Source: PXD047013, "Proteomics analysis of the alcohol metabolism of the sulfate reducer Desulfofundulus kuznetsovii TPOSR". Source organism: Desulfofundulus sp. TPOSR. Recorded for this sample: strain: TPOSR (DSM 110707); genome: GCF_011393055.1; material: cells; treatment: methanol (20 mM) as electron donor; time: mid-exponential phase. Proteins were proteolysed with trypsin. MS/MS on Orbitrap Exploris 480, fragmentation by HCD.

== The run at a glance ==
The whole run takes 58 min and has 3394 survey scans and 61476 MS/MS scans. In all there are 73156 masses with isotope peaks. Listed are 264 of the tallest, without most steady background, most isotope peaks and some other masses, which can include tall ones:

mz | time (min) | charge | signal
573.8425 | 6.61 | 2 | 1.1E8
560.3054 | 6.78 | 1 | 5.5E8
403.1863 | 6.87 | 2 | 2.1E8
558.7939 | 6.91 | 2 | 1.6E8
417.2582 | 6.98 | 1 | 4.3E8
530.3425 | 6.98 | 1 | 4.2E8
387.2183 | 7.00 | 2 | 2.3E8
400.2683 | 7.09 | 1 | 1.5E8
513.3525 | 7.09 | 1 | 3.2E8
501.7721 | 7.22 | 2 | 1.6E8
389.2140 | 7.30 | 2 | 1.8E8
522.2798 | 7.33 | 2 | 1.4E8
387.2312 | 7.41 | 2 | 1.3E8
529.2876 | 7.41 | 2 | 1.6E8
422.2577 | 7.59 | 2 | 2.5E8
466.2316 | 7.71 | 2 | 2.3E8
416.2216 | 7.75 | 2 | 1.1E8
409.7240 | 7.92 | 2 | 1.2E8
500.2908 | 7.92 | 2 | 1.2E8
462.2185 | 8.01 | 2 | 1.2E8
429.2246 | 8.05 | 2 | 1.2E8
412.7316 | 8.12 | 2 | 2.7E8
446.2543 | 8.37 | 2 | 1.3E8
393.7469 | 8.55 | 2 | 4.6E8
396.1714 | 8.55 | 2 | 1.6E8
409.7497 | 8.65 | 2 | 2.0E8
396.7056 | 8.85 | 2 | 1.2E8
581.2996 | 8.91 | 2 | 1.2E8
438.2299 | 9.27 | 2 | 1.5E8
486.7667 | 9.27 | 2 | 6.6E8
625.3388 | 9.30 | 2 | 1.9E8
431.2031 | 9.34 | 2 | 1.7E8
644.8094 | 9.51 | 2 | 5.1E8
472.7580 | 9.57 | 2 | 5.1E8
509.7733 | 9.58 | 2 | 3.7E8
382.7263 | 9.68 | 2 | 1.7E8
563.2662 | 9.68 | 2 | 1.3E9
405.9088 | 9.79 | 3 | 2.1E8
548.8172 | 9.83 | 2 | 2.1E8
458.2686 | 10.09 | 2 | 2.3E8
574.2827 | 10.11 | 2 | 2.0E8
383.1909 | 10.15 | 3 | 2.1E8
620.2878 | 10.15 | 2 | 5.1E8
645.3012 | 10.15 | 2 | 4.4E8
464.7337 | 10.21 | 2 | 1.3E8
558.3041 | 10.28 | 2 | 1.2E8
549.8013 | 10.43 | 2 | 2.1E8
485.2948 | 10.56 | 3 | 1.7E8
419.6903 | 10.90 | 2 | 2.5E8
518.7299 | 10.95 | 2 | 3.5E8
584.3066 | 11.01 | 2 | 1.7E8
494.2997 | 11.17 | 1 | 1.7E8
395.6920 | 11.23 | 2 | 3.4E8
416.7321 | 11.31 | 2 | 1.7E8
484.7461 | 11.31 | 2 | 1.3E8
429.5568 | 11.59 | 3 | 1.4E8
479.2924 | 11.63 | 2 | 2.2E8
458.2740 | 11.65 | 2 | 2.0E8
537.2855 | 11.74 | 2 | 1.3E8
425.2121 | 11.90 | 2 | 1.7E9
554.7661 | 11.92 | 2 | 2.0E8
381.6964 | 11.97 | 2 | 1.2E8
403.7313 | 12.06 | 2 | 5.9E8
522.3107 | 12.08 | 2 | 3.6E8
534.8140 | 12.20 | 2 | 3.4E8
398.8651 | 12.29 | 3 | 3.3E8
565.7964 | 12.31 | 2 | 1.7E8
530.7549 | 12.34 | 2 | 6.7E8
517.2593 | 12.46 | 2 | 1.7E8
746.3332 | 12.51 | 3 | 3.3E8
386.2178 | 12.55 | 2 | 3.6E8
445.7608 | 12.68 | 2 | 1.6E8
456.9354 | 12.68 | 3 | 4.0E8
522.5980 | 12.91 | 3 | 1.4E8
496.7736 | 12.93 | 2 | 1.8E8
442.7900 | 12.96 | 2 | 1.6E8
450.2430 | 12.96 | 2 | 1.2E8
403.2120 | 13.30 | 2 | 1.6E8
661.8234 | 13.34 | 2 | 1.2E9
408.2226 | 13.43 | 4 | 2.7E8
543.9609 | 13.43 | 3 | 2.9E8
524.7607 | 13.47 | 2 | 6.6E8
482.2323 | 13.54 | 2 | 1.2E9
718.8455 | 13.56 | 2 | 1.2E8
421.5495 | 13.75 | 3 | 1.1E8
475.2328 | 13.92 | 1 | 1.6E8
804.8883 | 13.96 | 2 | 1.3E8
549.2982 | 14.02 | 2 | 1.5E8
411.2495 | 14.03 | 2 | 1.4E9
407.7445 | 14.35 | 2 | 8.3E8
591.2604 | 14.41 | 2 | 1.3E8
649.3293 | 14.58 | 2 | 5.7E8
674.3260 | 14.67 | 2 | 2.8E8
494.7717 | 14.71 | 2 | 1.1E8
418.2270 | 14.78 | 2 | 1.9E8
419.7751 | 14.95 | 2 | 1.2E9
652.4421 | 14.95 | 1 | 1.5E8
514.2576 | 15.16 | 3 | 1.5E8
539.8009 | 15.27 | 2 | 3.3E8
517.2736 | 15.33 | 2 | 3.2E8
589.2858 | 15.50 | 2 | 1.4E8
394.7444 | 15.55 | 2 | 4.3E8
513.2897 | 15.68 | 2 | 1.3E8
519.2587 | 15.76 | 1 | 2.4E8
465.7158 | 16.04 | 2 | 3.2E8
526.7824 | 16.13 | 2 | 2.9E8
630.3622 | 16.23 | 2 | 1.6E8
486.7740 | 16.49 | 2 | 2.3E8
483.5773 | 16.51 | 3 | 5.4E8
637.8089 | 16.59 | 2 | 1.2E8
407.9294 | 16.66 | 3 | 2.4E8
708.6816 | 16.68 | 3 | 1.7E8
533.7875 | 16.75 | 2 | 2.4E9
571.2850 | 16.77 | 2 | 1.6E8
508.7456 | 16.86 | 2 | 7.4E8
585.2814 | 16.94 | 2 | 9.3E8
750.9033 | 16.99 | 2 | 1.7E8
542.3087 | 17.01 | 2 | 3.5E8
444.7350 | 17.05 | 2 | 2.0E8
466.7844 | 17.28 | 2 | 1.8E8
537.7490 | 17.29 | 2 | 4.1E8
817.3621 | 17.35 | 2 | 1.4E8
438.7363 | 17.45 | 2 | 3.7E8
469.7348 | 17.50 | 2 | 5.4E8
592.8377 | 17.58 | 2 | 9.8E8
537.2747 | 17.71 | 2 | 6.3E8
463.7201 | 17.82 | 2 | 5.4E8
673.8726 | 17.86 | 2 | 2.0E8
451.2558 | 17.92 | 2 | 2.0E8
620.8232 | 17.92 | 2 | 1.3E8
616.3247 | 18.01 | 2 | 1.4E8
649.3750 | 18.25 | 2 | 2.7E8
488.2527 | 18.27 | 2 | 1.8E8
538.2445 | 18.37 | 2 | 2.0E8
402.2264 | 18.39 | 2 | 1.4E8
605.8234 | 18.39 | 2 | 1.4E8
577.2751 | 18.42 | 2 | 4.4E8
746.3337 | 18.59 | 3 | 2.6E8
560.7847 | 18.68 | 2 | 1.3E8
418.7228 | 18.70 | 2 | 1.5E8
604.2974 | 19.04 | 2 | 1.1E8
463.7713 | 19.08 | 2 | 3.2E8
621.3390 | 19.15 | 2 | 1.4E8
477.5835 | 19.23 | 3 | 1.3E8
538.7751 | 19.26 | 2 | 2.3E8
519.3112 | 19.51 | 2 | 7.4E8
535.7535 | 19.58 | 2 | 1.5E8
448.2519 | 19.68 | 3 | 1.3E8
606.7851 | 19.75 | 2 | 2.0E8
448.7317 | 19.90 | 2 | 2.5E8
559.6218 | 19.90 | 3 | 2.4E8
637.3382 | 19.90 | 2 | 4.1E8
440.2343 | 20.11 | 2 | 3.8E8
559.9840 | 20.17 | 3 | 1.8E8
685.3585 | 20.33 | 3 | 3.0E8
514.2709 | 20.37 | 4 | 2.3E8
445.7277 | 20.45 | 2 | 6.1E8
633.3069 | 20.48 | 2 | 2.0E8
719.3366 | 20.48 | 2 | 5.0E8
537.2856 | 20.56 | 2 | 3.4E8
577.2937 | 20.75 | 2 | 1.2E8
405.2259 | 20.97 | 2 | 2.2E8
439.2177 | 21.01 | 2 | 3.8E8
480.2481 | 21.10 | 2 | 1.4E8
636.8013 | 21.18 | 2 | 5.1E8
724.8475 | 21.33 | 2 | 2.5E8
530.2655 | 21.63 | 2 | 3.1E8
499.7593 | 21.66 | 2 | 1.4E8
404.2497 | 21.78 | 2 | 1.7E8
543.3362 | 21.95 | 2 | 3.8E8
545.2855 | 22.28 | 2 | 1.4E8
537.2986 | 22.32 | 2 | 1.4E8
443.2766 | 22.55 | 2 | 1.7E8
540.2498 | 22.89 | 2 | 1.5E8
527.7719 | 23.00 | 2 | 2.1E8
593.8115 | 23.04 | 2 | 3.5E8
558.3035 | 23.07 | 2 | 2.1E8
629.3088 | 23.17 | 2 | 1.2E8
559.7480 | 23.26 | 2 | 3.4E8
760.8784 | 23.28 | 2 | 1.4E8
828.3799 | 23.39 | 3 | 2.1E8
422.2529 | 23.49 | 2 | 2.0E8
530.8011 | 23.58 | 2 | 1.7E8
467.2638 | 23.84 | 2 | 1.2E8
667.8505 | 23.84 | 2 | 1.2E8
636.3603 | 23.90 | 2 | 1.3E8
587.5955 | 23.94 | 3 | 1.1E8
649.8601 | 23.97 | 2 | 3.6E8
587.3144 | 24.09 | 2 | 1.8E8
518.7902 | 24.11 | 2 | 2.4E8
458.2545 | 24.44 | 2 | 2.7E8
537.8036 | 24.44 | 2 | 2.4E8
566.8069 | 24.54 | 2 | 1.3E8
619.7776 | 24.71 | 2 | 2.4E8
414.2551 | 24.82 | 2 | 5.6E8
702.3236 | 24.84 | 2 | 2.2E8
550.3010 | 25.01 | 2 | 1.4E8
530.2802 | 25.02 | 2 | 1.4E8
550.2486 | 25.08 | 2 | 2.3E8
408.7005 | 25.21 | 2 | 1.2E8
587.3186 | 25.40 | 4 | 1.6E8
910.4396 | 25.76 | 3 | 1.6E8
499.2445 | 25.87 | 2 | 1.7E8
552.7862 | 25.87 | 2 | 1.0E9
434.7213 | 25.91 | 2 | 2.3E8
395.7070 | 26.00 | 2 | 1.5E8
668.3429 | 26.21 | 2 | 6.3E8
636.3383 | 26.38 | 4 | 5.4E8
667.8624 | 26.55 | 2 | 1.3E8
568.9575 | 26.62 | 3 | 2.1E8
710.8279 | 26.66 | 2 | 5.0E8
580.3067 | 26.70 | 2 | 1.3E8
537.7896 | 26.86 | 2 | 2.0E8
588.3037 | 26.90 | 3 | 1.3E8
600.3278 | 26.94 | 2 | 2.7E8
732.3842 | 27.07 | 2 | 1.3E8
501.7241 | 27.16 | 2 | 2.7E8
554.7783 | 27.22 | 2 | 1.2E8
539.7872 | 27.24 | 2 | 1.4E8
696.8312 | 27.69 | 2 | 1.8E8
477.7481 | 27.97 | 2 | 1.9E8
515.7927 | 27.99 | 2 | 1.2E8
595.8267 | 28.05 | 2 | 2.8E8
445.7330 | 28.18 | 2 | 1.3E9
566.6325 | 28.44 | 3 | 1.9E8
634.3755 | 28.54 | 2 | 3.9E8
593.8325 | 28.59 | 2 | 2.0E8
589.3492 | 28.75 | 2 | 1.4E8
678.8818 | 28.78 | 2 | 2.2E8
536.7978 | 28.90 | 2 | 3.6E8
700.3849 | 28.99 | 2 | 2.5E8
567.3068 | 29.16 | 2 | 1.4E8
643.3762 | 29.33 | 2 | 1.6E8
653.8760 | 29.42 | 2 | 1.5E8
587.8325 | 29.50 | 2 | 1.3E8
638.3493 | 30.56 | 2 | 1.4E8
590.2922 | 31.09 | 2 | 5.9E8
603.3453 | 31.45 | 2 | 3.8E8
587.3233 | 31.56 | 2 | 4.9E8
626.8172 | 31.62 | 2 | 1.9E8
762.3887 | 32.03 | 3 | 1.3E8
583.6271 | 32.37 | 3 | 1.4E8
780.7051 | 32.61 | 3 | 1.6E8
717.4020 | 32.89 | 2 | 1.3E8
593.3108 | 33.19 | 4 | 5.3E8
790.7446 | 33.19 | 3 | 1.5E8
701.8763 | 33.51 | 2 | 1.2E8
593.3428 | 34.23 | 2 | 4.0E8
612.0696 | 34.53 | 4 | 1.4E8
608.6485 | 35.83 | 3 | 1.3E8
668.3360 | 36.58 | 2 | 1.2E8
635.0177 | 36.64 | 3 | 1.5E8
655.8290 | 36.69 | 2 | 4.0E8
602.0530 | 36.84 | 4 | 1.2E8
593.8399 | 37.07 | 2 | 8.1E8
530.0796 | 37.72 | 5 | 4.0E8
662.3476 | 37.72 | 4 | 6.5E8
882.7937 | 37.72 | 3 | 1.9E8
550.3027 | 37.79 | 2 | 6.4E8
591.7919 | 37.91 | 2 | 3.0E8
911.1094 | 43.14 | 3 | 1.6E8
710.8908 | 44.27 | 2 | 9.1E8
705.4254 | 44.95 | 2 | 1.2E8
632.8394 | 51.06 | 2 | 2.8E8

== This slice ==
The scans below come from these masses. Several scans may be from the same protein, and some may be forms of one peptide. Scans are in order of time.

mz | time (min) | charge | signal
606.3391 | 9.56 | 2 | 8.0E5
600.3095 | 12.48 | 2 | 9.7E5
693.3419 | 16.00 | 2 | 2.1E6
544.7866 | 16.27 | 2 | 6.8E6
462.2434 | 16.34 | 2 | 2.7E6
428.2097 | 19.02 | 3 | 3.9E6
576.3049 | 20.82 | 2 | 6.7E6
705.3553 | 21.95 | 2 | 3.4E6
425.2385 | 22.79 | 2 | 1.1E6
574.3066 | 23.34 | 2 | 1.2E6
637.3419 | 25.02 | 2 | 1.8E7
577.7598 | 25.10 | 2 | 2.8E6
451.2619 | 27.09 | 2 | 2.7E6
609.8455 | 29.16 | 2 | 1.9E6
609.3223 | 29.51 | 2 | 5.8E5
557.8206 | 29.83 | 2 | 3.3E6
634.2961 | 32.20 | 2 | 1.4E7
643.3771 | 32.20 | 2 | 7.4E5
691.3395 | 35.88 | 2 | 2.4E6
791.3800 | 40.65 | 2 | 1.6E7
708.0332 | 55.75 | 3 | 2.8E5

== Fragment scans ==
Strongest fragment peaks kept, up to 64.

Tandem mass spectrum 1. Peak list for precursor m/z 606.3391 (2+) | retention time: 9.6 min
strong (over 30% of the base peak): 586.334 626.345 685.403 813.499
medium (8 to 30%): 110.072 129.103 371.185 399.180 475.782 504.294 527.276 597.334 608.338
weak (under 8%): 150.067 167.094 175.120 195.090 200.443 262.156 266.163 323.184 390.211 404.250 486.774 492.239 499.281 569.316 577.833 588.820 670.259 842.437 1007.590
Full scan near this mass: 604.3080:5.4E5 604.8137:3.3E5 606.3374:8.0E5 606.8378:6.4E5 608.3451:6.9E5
Candidate sequences:
#1 GFGHKVPVQSR - high
Interpreted peaks: y1 at 175.120, y2 at 262.156, y3 at 390.211, y5 at 586.334, y6 at 685.403, y7 at 813.499, y8++ at 475.782, y9 at 1007.590, y9++ at 504.294, y10++ at 577.833, b4 at 399.180, b5 at 527.276, b6 at 626.345, y10-NH3++ at 569.316, b6-H2O at 608.338, a4 at 371.185, a5 at 499.281, prec-H2O++ at 597.334, internal GH-CO at 167.094, internal GH at 195.090, internal HK at 266.163, internal GHK at 323.184, imm H at 110.072

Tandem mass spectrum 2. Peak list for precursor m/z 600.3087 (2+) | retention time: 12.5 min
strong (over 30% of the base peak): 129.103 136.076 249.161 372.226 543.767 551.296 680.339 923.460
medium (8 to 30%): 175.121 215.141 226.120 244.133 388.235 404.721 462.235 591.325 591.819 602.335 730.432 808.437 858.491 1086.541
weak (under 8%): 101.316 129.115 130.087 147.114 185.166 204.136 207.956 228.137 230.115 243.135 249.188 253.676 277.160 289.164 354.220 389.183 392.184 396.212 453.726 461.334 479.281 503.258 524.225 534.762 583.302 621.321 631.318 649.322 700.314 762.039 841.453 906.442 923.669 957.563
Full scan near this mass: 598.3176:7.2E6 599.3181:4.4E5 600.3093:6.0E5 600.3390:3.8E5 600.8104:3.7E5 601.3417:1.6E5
Candidate sequences:
#1 LYDKEYVNR - high
Interpreted peaks: y1 at 175.121, y2 at 289.164, y3 at 388.235, y4 at 551.296, y5 at 680.339, y6 at 808.437, y6++ at 404.721, y7 at 923.460, y7++ at 462.235, y8 at 1086.541, y8++ at 543.767, b2 at 277.160, b3 at 392.184, b5 at 649.322, y6-NH3++ at 396.212, y7-NH3 at 906.442, y7-NH3++ at 453.726, y8-H2O++ at 534.762, b4-NH3 at 503.258, b5-H2O at 631.318, a2 at 249.161, internal DK at 244.133, imm R at 129.115, imm Y at 136.076

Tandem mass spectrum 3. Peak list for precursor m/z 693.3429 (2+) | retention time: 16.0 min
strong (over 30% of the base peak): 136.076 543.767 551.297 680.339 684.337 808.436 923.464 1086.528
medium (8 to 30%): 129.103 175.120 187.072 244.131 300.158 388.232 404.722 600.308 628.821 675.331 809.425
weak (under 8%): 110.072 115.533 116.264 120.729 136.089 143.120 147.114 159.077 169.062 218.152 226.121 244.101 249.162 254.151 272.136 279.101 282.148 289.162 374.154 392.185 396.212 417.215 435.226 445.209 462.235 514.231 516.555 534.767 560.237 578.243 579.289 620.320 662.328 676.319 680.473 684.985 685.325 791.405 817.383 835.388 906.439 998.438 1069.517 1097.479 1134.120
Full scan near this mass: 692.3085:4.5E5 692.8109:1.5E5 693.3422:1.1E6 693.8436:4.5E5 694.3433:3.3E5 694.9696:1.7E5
Against scan 2, the neutral mass is about 186.07 Da heavier. Recurring here: that scan's y4, y5, y6, y6++, y7, y7++, y8 and y8++. Moved by the same mass: scan 2's b3 to 578.243 (b5 here), b5 to 835.388 (b7 here).
Candidate sequences:
#1 EGLYDKEYVNR - high
Interpreted peaks: y1 at 175.120, y2 at 289.162, y3 at 388.232, y4 at 551.297, y5 at 680.339, y6 at 808.436, y6++ at 404.722, y7 at 923.464, y7++ at 462.235, y8 at 1086.528, y8++ at 543.767, y9++ at 600.308, y10++ at 628.821, b2 at 187.072, b3 at 300.158, b5 at 578.243, b7 at 835.388, y2-NH3 at 272.136, y5-H2O at 662.328, y6-NH3 at 791.405, y6-NH3++ at 396.212, y7-NH3 at 906.439, y8-H2O++ at 534.767, b2-H2O at 169.062, b3-H2O at 282.148, b4-H2O at 445.209, b5-H2O at 560.237, b7-H2O at 817.383, a2 at 159.077, prec-H2O++ at 684.337, internal DK at 244.131, internal YD at 279.101, internal LYD at 392.185, imm Y at 136.076

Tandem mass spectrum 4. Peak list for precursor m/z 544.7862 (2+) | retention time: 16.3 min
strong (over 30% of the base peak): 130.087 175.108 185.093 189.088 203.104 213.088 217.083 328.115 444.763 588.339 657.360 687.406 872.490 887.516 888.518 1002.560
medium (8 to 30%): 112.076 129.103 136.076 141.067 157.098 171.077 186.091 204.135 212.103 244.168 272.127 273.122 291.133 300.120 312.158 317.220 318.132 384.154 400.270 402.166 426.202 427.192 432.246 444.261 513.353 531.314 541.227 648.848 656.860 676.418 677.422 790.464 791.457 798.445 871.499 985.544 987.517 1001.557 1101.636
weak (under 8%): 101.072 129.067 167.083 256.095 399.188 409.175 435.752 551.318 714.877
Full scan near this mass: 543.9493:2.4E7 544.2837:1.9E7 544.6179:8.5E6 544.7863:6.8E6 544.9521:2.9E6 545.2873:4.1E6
Candidate sequences:
#1 TDGQVGVDLGK - high
Interpreted peaks: y2 at 204.135, y3 at 317.220, y4 at 432.246, y5 at 531.314, y6 at 588.339, y7 at 687.406, y9 at 872.490, y10 at 987.517, b2 at 217.083, b4 at 402.166, y1-H2O at 129.103, y1-NH3 at 130.087, y8-NH3 at 798.445, b3-H2O at 256.095, b4-H2O at 384.154, b6-NH3 at 541.227, a2 at 189.088, internal GVD at 272.127, imm Q at 101.072

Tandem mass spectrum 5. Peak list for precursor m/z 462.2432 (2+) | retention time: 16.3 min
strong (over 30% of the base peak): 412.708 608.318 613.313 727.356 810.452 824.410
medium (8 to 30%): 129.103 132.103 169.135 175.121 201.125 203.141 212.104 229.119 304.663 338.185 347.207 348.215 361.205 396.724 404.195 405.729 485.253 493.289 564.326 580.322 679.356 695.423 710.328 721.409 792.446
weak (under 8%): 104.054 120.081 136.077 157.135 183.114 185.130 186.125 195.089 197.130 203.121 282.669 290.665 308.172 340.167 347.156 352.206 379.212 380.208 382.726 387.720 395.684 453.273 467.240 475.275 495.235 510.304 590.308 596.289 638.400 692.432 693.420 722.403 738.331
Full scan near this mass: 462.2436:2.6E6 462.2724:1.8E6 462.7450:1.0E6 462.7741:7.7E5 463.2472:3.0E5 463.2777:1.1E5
Candidate sequences:
#1 VPNQFYR - high
Interpreted peaks: y1 at 175.121, y2 at 338.185, y3 at 485.253, y4 at 613.313, y5 at 727.356, y6 at 824.410, y6++ at 412.708, b2 at 197.130, y3-H2O at 467.240, y4-NH3 at 596.289, y5-NH3 at 710.328, y6-NH3++ at 404.195, a2 at 169.135, internal PN at 212.104, internal PNQ at 340.167, imm F at 120.081, imm Y at 136.077

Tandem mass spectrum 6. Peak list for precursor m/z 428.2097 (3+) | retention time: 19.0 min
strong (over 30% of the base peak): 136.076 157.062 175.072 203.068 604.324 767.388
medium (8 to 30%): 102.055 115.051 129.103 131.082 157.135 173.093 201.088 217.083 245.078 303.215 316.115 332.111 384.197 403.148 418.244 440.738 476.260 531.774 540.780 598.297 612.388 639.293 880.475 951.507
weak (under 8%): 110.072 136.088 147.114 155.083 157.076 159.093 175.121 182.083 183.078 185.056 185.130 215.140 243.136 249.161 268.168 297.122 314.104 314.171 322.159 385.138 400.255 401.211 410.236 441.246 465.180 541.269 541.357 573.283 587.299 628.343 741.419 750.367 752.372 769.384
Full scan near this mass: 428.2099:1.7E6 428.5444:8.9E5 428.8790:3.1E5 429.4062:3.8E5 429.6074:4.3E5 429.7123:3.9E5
Candidate sequences:
#1 SDEAIYWDRK - high
Interpreted peaks: y1 at 147.114, y2 at 303.215, y3 at 418.244, y4 at 604.324, y5 at 767.388, y5++ at 384.197, y6 at 880.475, y6++ at 440.738, y7 at 951.507, y7++ at 476.260, y8++ at 540.780, y9++ at 598.297, b2 at 203.068, b3 at 332.111, b4 at 403.148, y1-H2O at 129.103, y4-NH3 at 587.299, y5-NH3 at 750.367, y8-H2O++ at 531.774, b2-H2O at 185.056, b3-H2O at 314.104, b4-H2O at 385.138, a2 at 175.072, internal AI-CO at 157.135, internal EA-CO at 173.093, internal EA-H2O at 183.078, internal AI at 185.130, internal EA at 201.088, internal DE-CO at 217.083, internal DE at 245.078, internal EAI at 314.171, internal DEA at 316.115, internal YWD at 465.180, imm E at 102.055, imm Y at 136.076, imm W at 159.093

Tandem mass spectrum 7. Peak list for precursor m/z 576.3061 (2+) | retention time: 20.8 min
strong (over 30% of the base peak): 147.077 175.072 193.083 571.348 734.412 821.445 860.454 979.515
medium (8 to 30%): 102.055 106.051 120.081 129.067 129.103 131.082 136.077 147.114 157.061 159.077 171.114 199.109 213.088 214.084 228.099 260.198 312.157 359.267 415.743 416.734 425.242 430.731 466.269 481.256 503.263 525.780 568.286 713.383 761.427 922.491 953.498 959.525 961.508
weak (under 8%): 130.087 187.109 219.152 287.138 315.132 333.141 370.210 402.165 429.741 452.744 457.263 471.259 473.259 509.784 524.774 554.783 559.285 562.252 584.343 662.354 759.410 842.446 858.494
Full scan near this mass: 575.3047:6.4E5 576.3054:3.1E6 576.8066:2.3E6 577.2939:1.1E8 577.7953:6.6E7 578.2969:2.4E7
Candidate sequences:
#1 TPSGKIEFVSS - high
Interpreted peaks: y1 at 106.051, y2 at 193.083, y9 at 953.498, y10++ at 525.780, b2 at 199.109, b5 at 471.259, b6 at 584.343, b7 at 713.383, b8 at 860.454, b8++ at 430.731, b9 at 959.525, y2-H2O at 175.072, b8-H2O at 842.446, a2 at 171.114, internal PSGK at 370.210, imm E at 102.055, imm F at 120.081

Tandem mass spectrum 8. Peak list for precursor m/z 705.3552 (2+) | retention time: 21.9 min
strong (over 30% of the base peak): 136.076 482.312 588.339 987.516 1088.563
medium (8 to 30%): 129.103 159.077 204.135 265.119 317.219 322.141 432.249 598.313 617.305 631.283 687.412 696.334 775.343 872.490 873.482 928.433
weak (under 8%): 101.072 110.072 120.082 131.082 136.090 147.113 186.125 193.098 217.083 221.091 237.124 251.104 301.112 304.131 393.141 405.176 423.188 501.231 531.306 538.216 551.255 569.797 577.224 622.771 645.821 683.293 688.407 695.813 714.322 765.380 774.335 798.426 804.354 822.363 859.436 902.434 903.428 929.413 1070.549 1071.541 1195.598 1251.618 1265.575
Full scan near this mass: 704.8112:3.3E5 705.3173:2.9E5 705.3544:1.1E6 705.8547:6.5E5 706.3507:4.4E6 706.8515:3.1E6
Compared with scan 4, this peptide measures about 321.14 Da heavier. The peaks in common include scan 4's y2, y3, y4, y6, y7, y9 and y10. Shifted by that mass: that scan's b2 to 538.216 (b5 here).
Candidate sequences:
#1 TGYTDGQVGVDLGK - high
Interpreted peaks: y1 at 147.113, y2 at 204.135, y3 at 317.219, y4 at 432.249, y6 at 588.339, y7 at 687.412, y9 at 872.490, y10 at 987.516, y11 at 1088.563, y12 at 1251.618, b2 at 159.077, b3 at 322.141, b4 at 423.188, b5 at 538.216, b8 at 822.363, y1-H2O at 129.103, y2-H2O at 186.125, y11-H2O at 1070.549, y11-NH3 at 1071.541, y12-H2O++ at 617.305, y13-H2O++ at 645.821, b3-H2O at 304.131, b4-H2O at 405.176, b6-H2O at 577.224, b8-H2O at 804.354, a2 at 131.082, internal GY-CO at 193.098, internal TD at 217.083, internal GY at 221.091, internal YT-CO at 237.124, internal YT at 265.119, imm Q at 101.072, imm Y at 136.076

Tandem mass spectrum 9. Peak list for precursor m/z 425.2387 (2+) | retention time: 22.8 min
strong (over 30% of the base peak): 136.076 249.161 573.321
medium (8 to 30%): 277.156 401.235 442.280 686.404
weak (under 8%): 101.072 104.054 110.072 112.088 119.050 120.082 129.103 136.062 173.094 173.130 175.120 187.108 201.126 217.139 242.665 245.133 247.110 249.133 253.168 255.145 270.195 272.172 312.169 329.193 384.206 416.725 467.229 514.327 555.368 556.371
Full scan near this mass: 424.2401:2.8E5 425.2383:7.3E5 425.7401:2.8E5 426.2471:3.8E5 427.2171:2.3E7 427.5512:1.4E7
Candidate sequences:
#1 YLMIRPG - high
Interpreted peaks: y2 at 173.094, y3 at 329.193, y4 at 442.280, y5 at 573.321, y6 at 686.404, b2 at 277.156, y3-NH3 at 312.169, a2 at 249.161, prec-NH3++ at 416.725, internal LM-CO at 217.139, internal LM at 245.133, internal IR at 270.195, internal MIR at 401.235, imm M at 104.054, imm R-NH3 at 112.088, imm Y at 136.076

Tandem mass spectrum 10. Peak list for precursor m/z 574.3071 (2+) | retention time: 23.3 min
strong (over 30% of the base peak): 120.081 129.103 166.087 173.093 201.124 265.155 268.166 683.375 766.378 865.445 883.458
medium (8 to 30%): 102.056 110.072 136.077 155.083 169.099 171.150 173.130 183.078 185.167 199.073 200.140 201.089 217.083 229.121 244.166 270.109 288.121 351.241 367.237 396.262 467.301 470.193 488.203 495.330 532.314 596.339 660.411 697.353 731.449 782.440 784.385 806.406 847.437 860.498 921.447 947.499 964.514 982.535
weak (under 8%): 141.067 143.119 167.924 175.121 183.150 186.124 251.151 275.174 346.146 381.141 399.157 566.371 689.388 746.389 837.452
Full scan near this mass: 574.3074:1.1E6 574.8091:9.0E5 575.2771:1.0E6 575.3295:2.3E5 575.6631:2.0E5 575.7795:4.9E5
Candidate sequences:
#1 EASEAKPAVVF - high
Interpreted peaks: y1 at 166.087, y2 at 265.155, y5 at 532.314, y6 at 660.411, y7 at 731.449, y8 at 860.498, b2 at 201.089, b3 at 288.121, b5 at 488.203, b8 at 784.385, b9 at 883.458, b10 at 982.535, b2-H2O at 183.078, b3-H2O at 270.109, b4-H2O at 399.157, b5-H2O at 470.193, b8-H2O at 766.378, b9-H2O at 865.445, b10-H2O at 964.514, a1 at 102.056, a2 at 173.093, internal PA at 169.099, internal SE-H2O at 199.073, internal AK at 200.140, internal SE at 217.083, internal PAV at 268.166, internal PAVV at 367.237, internal KPAV at 396.262, imm F at 120.081

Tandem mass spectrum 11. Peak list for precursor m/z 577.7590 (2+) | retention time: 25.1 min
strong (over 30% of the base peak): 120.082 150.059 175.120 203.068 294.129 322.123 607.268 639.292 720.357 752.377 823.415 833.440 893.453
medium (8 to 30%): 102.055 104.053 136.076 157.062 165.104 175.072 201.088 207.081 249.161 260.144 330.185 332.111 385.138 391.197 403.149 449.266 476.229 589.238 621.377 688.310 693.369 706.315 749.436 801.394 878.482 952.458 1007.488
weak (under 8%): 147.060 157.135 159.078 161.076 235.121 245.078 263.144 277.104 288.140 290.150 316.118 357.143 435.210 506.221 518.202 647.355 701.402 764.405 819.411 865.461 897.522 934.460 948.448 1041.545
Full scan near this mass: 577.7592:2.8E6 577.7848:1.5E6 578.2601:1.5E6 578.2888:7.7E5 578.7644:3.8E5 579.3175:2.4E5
Relative to scan 6, this peptide measures about 128.10 Da lighter. Shared peaks include scan 6's b2, b3 and b4. Moved by the same mass: that scan's y4 to 476.229 (y3 here), y5 to 639.292 (y4 here), y6 to 752.377 (y5 here), y7 to 823.415 (y6 here).
Candidate sequences:
#1 SDEAIYWDR - fairly high
Interpreted peaks: y1 at 175.120, y2 at 290.150, y3 at 476.229, y4 at 639.292, y5 at 752.377, y6 at 823.415, y7 at 952.458, b2 at 203.068, b3 at 332.111, b4 at 403.149, b4-H2O at 385.138, a2 at 175.072, internal DEA at 316.118, imm E at 102.055, imm Y at 136.076

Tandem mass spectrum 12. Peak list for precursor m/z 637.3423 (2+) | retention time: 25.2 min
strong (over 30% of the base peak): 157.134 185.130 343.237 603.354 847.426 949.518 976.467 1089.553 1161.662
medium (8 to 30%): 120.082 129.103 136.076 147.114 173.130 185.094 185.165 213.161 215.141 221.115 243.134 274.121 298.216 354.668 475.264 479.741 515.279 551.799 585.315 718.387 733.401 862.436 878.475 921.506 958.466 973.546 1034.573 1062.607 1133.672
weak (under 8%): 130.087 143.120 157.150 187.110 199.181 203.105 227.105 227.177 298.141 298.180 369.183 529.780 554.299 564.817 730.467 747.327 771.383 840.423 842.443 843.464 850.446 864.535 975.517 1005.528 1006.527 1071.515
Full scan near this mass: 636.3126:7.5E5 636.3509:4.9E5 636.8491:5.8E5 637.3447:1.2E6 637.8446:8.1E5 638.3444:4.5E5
Candidate sequences:
#1 AILEEDPYPVK - high
Interpreted peaks: y1 at 147.114, y3 at 343.237, y5 at 603.354, y6 at 718.387, y7 at 847.426, y8 at 976.467, y9 at 1089.553, b2 at 185.130, b3 at 298.216, y1-H2O at 129.103, y1-NH3 at 130.087, y8-H2O at 958.466, a2 at 157.134, internal IL-CO at 199.181, internal LE-CO at 215.141, internal IL at 227.177, internal LE at 243.134, imm Y at 136.076

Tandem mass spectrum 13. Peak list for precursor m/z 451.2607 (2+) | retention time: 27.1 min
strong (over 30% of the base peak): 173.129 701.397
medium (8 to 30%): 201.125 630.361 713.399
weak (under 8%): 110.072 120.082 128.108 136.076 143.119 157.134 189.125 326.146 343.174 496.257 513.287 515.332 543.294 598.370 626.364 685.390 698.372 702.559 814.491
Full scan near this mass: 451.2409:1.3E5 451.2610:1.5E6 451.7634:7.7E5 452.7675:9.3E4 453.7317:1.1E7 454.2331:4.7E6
Candidate sequences:
#1 SLADRLGIG - high
Interpreted peaks: y2 at 189.125, y5 at 515.332, y6 at 630.361, y7 at 701.397, y8 at 814.491, b2 at 201.125, b5 at 543.294, b7 at 713.399, a2 at 173.129, internal ADR at 343.174

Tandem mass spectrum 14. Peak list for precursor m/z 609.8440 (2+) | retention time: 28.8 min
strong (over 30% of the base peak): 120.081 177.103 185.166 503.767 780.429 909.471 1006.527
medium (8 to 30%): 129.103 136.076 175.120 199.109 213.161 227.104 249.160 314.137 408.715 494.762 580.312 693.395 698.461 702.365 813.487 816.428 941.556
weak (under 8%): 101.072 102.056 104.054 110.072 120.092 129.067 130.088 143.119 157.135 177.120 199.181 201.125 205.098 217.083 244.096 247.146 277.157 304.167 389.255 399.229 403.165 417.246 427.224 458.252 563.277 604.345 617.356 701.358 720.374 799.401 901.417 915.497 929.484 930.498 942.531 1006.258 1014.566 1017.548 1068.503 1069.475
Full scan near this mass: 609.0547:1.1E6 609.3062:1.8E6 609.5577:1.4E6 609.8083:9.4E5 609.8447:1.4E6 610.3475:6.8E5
Candidate sequences:
#1 VLPESIYLER - high
Interpreted peaks: y1 at 175.120, y3 at 417.246, y4 at 580.312, y5 at 693.395, y6 at 780.429, y7 at 909.471, y8 at 1006.527, y8++ at 503.767, b2 at 213.161, y8-H2O++ at 494.762, a2 at 185.166, internal PE-CO at 199.109, internal SI at 201.125, internal ES at 217.083, internal PE at 227.104, internal IY-CO at 249.160, internal IY at 277.157, internal PES at 314.137, internal LPES at 427.224, imm E at 102.056, imm Y at 136.076

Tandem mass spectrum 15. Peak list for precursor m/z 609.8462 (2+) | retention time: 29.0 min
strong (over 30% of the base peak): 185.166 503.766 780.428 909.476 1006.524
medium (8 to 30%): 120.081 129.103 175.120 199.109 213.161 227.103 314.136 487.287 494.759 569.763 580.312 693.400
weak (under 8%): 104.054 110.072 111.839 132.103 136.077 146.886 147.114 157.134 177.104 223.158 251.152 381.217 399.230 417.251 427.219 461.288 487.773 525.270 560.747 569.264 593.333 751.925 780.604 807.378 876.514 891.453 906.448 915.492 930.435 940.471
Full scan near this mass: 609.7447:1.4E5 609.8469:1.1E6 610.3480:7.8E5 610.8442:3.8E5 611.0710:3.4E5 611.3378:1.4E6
Same precursor as scan 14 and at about the same time. The peaks in common include scan 14's y1, y3, y4, y5, y6, y7, y8 and y8++.
Candidate sequences:
#1 VLPESIYLER - high
Interpreted peaks: y1 at 175.120, y3 at 417.251, y4 at 580.312, y5 at 693.400, y6 at 780.428, y7 at 909.476, y8 at 1006.524, y8++ at 503.766, b2 at 213.161, y7-H2O at 891.453, y8-H2O++ at 494.759, a2 at 185.166, internal PE-CO at 199.109, internal PE at 227.103, internal PES at 314.136, internal LPES at 427.219, imm Y at 136.077

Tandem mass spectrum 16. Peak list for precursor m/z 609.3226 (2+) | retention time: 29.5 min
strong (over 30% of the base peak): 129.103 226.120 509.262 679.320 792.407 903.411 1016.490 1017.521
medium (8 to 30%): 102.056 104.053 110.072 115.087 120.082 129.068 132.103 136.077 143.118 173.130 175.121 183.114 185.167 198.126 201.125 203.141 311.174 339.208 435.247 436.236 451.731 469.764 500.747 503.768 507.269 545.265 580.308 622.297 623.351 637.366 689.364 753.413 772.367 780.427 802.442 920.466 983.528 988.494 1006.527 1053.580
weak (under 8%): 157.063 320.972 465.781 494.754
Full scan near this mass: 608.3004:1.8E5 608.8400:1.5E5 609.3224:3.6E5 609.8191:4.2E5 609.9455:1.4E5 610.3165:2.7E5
Candidate sequences:
#1 SLPQIGDAFGGR - high
Interpreted peaks: y1 at 175.121, y4 at 436.236, y5 at 507.269, y6 at 622.297, y7 at 679.320, y8 at 792.407, y9 at 920.466, y10 at 1017.521, y10++ at 509.262, b2 at 201.125, y9-H2O++ at 451.731, y10-NH3++ at 500.747, b2-H2O at 183.114, a2 at 173.130, internal PQ-CO at 198.126, internal PQ at 226.120, internal LPQ at 339.208, imm F at 120.082

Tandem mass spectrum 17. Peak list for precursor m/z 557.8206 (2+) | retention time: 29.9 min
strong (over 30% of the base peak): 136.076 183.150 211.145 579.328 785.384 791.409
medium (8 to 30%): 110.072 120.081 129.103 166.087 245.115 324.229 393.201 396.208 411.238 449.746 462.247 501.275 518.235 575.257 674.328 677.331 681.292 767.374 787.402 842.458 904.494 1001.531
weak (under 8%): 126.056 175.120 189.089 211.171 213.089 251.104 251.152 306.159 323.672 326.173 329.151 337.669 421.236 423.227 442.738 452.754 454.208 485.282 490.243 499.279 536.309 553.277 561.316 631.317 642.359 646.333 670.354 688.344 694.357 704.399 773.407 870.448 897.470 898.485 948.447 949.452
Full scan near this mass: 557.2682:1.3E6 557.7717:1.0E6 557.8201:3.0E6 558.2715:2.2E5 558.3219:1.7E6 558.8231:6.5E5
Candidate sequences:
#1 LPLPDPAHGVV - high
Interpreted peaks: y4 at 411.238, y6 at 579.328, y7 at 694.357, y8 at 791.409, y8++ at 396.208, y9 at 904.494, y9++ at 452.754, y10 at 1001.531, y10++ at 501.275, b2 at 211.145, b3 at 324.229, b5 at 536.309, b7 at 704.399, b8++ at 421.236, b9 at 898.485, b9++ at 449.746, b10++ at 499.279, y8-H2O at 773.407, a2 at 183.150, internal PD at 213.089, internal PAH at 306.159, internal LPD at 326.173, internal PLPD at 423.227, internal PAHGV at 462.247, internal PDPAH at 518.235, internal PDPAHG at 575.257, imm H at 110.072

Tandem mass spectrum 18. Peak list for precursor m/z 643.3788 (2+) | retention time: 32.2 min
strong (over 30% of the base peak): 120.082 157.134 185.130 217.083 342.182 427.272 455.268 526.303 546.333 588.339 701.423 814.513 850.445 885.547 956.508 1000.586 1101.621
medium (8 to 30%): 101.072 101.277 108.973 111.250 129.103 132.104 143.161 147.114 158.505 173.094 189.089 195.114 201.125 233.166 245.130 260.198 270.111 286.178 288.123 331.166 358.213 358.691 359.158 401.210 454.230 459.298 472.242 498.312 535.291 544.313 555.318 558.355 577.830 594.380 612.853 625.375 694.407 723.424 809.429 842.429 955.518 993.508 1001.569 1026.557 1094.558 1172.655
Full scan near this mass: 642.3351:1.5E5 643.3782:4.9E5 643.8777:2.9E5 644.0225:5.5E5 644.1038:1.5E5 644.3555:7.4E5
Candidate sequences:
#1 LATDALLEQAIK - high
Interpreted peaks: y1 at 147.114, y2 at 260.198, y4 at 459.298, y5 at 588.339, y6 at 701.423, y7 at 814.513, y8 at 885.547, y9 at 1000.586, y10 at 1101.621, y11 at 1172.655, b2 at 185.130, b3 at 286.178, b4 at 401.210, b5 at 472.242, b9 at 955.518, b10 at 1026.557, y1-H2O at 129.103, y11-H2O++ at 577.830, b5-H2O at 454.230, a2 at 157.134, internal AT at 173.094, internal TD-CO at 189.089, internal TD at 217.083, internal ATD-H2O at 270.111, internal ATD at 288.123, internal ATDA at 359.158, imm Q at 101.072

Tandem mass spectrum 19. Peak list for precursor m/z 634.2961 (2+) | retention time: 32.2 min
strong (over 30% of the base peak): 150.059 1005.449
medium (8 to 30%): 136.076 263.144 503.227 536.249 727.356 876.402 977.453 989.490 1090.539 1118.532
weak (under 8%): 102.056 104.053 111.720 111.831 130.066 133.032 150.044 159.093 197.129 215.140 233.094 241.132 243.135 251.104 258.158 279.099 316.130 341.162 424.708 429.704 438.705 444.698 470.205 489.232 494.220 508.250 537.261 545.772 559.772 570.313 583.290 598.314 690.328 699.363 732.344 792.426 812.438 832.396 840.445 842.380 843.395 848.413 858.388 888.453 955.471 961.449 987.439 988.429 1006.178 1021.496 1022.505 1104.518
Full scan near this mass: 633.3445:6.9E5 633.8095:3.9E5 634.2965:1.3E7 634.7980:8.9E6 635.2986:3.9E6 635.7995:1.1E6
Candidate sequences:
#1 YDTRPGWEIM - high
Interpreted peaks: y1 at 150.059, y2 at 263.144, y6 at 732.344, y8 at 989.490, y9 at 1104.518, b2 at 279.099, b4 at 536.249, b6 at 690.328, b7 at 876.402, b7++ at 438.705, b8 at 1005.449, b8++ at 503.227, b9 at 1118.532, b9++ at 559.772, b7-H2O at 858.388, b7-H2O++ at 429.704, b8-H2O at 987.439, b8-NH3 at 988.429, b8-H2O++ at 494.220, a2 at 251.104, a4 at 508.250, a7 at 848.413, a8 at 977.453, a9 at 1090.539, internal EI-CO at 215.140, internal EI at 243.135, internal TR at 258.158, internal WE at 316.130, internal PGW at 341.162, internal PGWE at 470.205, internal PGWEI at 583.290, imm E at 102.056, imm M at 104.053, imm Y at 136.076, imm W at 159.093

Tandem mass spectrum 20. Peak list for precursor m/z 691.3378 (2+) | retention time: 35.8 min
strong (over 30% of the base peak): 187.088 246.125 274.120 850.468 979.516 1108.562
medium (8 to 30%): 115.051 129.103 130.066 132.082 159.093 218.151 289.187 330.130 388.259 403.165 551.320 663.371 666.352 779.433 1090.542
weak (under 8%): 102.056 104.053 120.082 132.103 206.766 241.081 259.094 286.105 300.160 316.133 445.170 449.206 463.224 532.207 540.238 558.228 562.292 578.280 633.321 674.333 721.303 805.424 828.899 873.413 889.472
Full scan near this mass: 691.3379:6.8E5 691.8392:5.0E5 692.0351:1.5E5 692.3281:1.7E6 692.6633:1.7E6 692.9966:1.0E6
Candidate sequences:
#1 SWEEALDYVAAK - high
Interpreted peaks: y2 at 218.151, y3 at 289.187, y4 at 388.259, y5 at 551.320, y6 at 666.352, y7 at 779.433, y8 at 850.468, y9 at 979.516, y10 at 1108.562, b2 at 274.120, b3 at 403.165, b4 at 532.207, y1-H2O at 129.103, y10-H2O at 1090.542, a2 at 246.125, internal EE-H2O at 241.081, internal EE at 259.094, internal ALD at 300.160, internal WE at 316.133, internal EEA at 330.130, internal DYVA at 449.206, internal ALDY at 463.224, imm E at 102.056, imm W at 159.093

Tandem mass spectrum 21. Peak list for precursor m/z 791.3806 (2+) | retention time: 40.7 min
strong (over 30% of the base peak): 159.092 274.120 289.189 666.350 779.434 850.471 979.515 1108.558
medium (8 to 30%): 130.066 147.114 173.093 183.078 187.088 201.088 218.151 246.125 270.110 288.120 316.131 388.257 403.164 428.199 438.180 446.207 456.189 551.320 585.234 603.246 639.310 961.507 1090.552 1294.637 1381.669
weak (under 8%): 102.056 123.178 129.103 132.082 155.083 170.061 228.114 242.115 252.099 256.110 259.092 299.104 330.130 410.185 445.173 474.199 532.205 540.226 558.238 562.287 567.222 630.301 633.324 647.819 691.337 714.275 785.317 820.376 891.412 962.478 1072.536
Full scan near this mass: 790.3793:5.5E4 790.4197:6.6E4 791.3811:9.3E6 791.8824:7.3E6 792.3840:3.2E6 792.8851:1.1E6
Against scan 20, the neutral mass is about 200.09 Da heavier. The peaks in common include that scan's y3, y4, y5, y6, y7, y8, y9 and y10. Shifted by that mass: scan 20's b2 to 474.199 (b4 here), b3 to 603.246 (b5 here).
Candidate sequences:
#1 EASWEEALDYVAAK - high
Interpreted peaks: y1 at 147.114, y2 at 218.151, y3 at 289.189, y4 at 388.257, y5 at 551.320, y6 at 666.350, y7 at 779.434, y8 at 850.471, y9 at 979.515, y10 at 1108.558, y11 at 1294.637, y11++ at 647.819, y12 at 1381.669, y12++ at 691.337, b2 at 201.088, b3 at 288.120, b4 at 474.199, b5 at 603.246, y1-H2O at 129.103, y9-H2O at 961.507, y10-H2O at 1090.552, y11-NH3++ at 639.310, b2-H2O at 183.078, b3-H2O at 270.110, b4-H2O at 456.189, b5-H2O at 585.234, b6-H2O at 714.275, b7-H2O at 785.317, a1 at 102.056, a2 at 173.093, a4 at 446.207, internal SW-CO at 246.125, internal SW-H2O at 256.110, internal EE at 259.092, internal SW at 274.120, internal WE at 316.131, internal EEA at 330.130, internal SWE at 403.164, internal WEE at 445.173, internal SWEE at 532.205, imm W at 159.092

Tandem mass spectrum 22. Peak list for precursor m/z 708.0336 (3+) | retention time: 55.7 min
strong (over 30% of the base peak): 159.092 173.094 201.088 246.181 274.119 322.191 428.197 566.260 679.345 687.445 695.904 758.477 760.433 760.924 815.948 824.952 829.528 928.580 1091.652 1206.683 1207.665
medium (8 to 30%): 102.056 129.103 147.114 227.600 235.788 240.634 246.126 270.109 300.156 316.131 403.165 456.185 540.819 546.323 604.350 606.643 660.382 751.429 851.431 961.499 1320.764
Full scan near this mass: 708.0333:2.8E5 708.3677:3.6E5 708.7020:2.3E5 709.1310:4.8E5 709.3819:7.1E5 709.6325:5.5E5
Against scan 21, the neutral mass is about 540.33 Da heavier. The peaks in common include that scan's b2 and y1. Shifted by that mass: that scan's y2 to 758.477 (y7 here), y3 to 829.528 (y8 here), y4 to 928.580 (y9 here), y5 to 1091.652 (y10 here), y6 to 1206.683 (y11 here).
Candidate sequences:
#1 EASWEEALDYVAAKLAEVK - high
Interpreted peaks: y1 at 147.114, y2 at 246.181, y6 at 687.445, y7 at 758.477, y8 at 829.528, y9 at 928.580, y10 at 1091.652, y10++ at 546.323, y11 at 1206.683, y12++ at 660.382, y13++ at 695.904, y14++ at 760.433, y15++ at 824.952, y17++ at 961.499, b2 at 201.088, y1-H2O at 129.103, y14-H2O++ at 751.429, y15-H2O++ at 815.948, b3-H2O at 270.109, b4-H2O at 456.185, a1 at 102.056, a2 at 173.094, internal SW-CO at 246.126, internal SW at 274.119, internal ALD at 300.156, internal WE at 316.131, internal SWE at 403.165, imm W at 159.092

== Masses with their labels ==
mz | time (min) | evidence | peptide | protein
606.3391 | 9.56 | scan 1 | GFGHKVPVQSR | Thiosulfate reductase / polysulfide reductase chain A (A0A1M6AHT1)
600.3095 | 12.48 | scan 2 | LYDKEYVNR | Thiosulfate reductase / polysulfide reductase chain A (A0A1M6AHT1)
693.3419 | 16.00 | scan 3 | EGLYDKEYVNR | Thiosulfate reductase / polysulfide reductase chain A (A0A1M6AHT1)
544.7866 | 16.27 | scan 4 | TDGQVGVDLGK | Thiosulfate reductase / polysulfide reductase chain A (A0A1M6AHT1)
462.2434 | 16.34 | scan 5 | VPNQFYR | dnaA
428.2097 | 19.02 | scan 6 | SDEAIYWDRK | Thiosulfate reductase / polysulfide reductase chain A (A0A1M6AHT1)
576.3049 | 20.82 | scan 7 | TPSGKIEFVSS | Thiosulfate reductase / polysulfide reductase chain A (A0A1M6AHT1)
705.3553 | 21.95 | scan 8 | TGYTDGQVGVDLGK | Thiosulfate reductase / polysulfide reductase chain A (A0A1M6AHT1)
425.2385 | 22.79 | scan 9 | YLMIRPG | Thiosulfate reductase / polysulfide reductase chain A (A0A1M6AHT1)
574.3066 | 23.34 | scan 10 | EASEAKPAVVF | Thiosulfate reductase / polysulfide reductase chain A (A0A1M6AHT1)
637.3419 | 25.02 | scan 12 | AILEEDPYPVK | Thiosulfate reductase / polysulfide reductase chain A (A0A1M6AHT1)
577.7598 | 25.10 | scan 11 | SDEAIYWDR | Thiosulfate reductase / polysulfide reductase chain A (A0A1M6AHT1)
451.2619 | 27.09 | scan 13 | SLADRLGIG | Thiosulfate reductase / polysulfide reductase chain A (A0A1M6AHT1)
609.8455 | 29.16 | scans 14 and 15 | VLPESIYLER | Thiosulfate reductase / polysulfide reductase chain A (A0A1M6AHT1)
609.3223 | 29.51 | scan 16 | SLPQIGDAFGGR | dnaA
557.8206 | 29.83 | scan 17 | LPLPDPAHGVV | Thiosulfate reductase / polysulfide reductase chain A (A0A1M6AHT1)
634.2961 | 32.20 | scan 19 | YDTRPGWEIM | Thiosulfate reductase / polysulfide reductase chain A (A0A1M6AHT1)
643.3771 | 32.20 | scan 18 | LATDALLEQAIK | dnaA
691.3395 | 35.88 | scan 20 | SWEEALDYVAAK | Thiosulfate reductase / polysulfide reductase chain A (A0A1M6AHT1)
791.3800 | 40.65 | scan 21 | EASWEEALDYVAAK | Thiosulfate reductase / polysulfide reductase chain A (A0A1M6AHT1)
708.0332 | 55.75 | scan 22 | EASWEEALDYVAAKLAEVK | Thiosulfate reductase / polysulfide reductase chain A (A0A1M6AHT1)

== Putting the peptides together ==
- Scans 1, 2, 3, 4, 6, 7, 8, 9, 10, 11, 12, 13, 14, 15, 17, 19, 20, 21 and 22: 18 peptides of Thiosulfate reductase / polysulfide reductase chain A (SAMN02745219_00144, A0A1M6AHT1, Desulfofundulus thermosubterraneus). These scans cover residues 76-94, 146-159, 209-215, 231-241, 278-288, 361-371, 377-387, 433-442, 467-476, 478-486, 521-530, 537-547 and 648-658 of its 694 residues.
- Scans 5, 16 and 18: 3 peptides of Chromosomal replication initiator protein DnaA (dnaA, A0A1M6D235, Desulfofundulus thermosubterraneus). These scans cover residues 47-53, 398-409 and 425-436 of its 446 residues.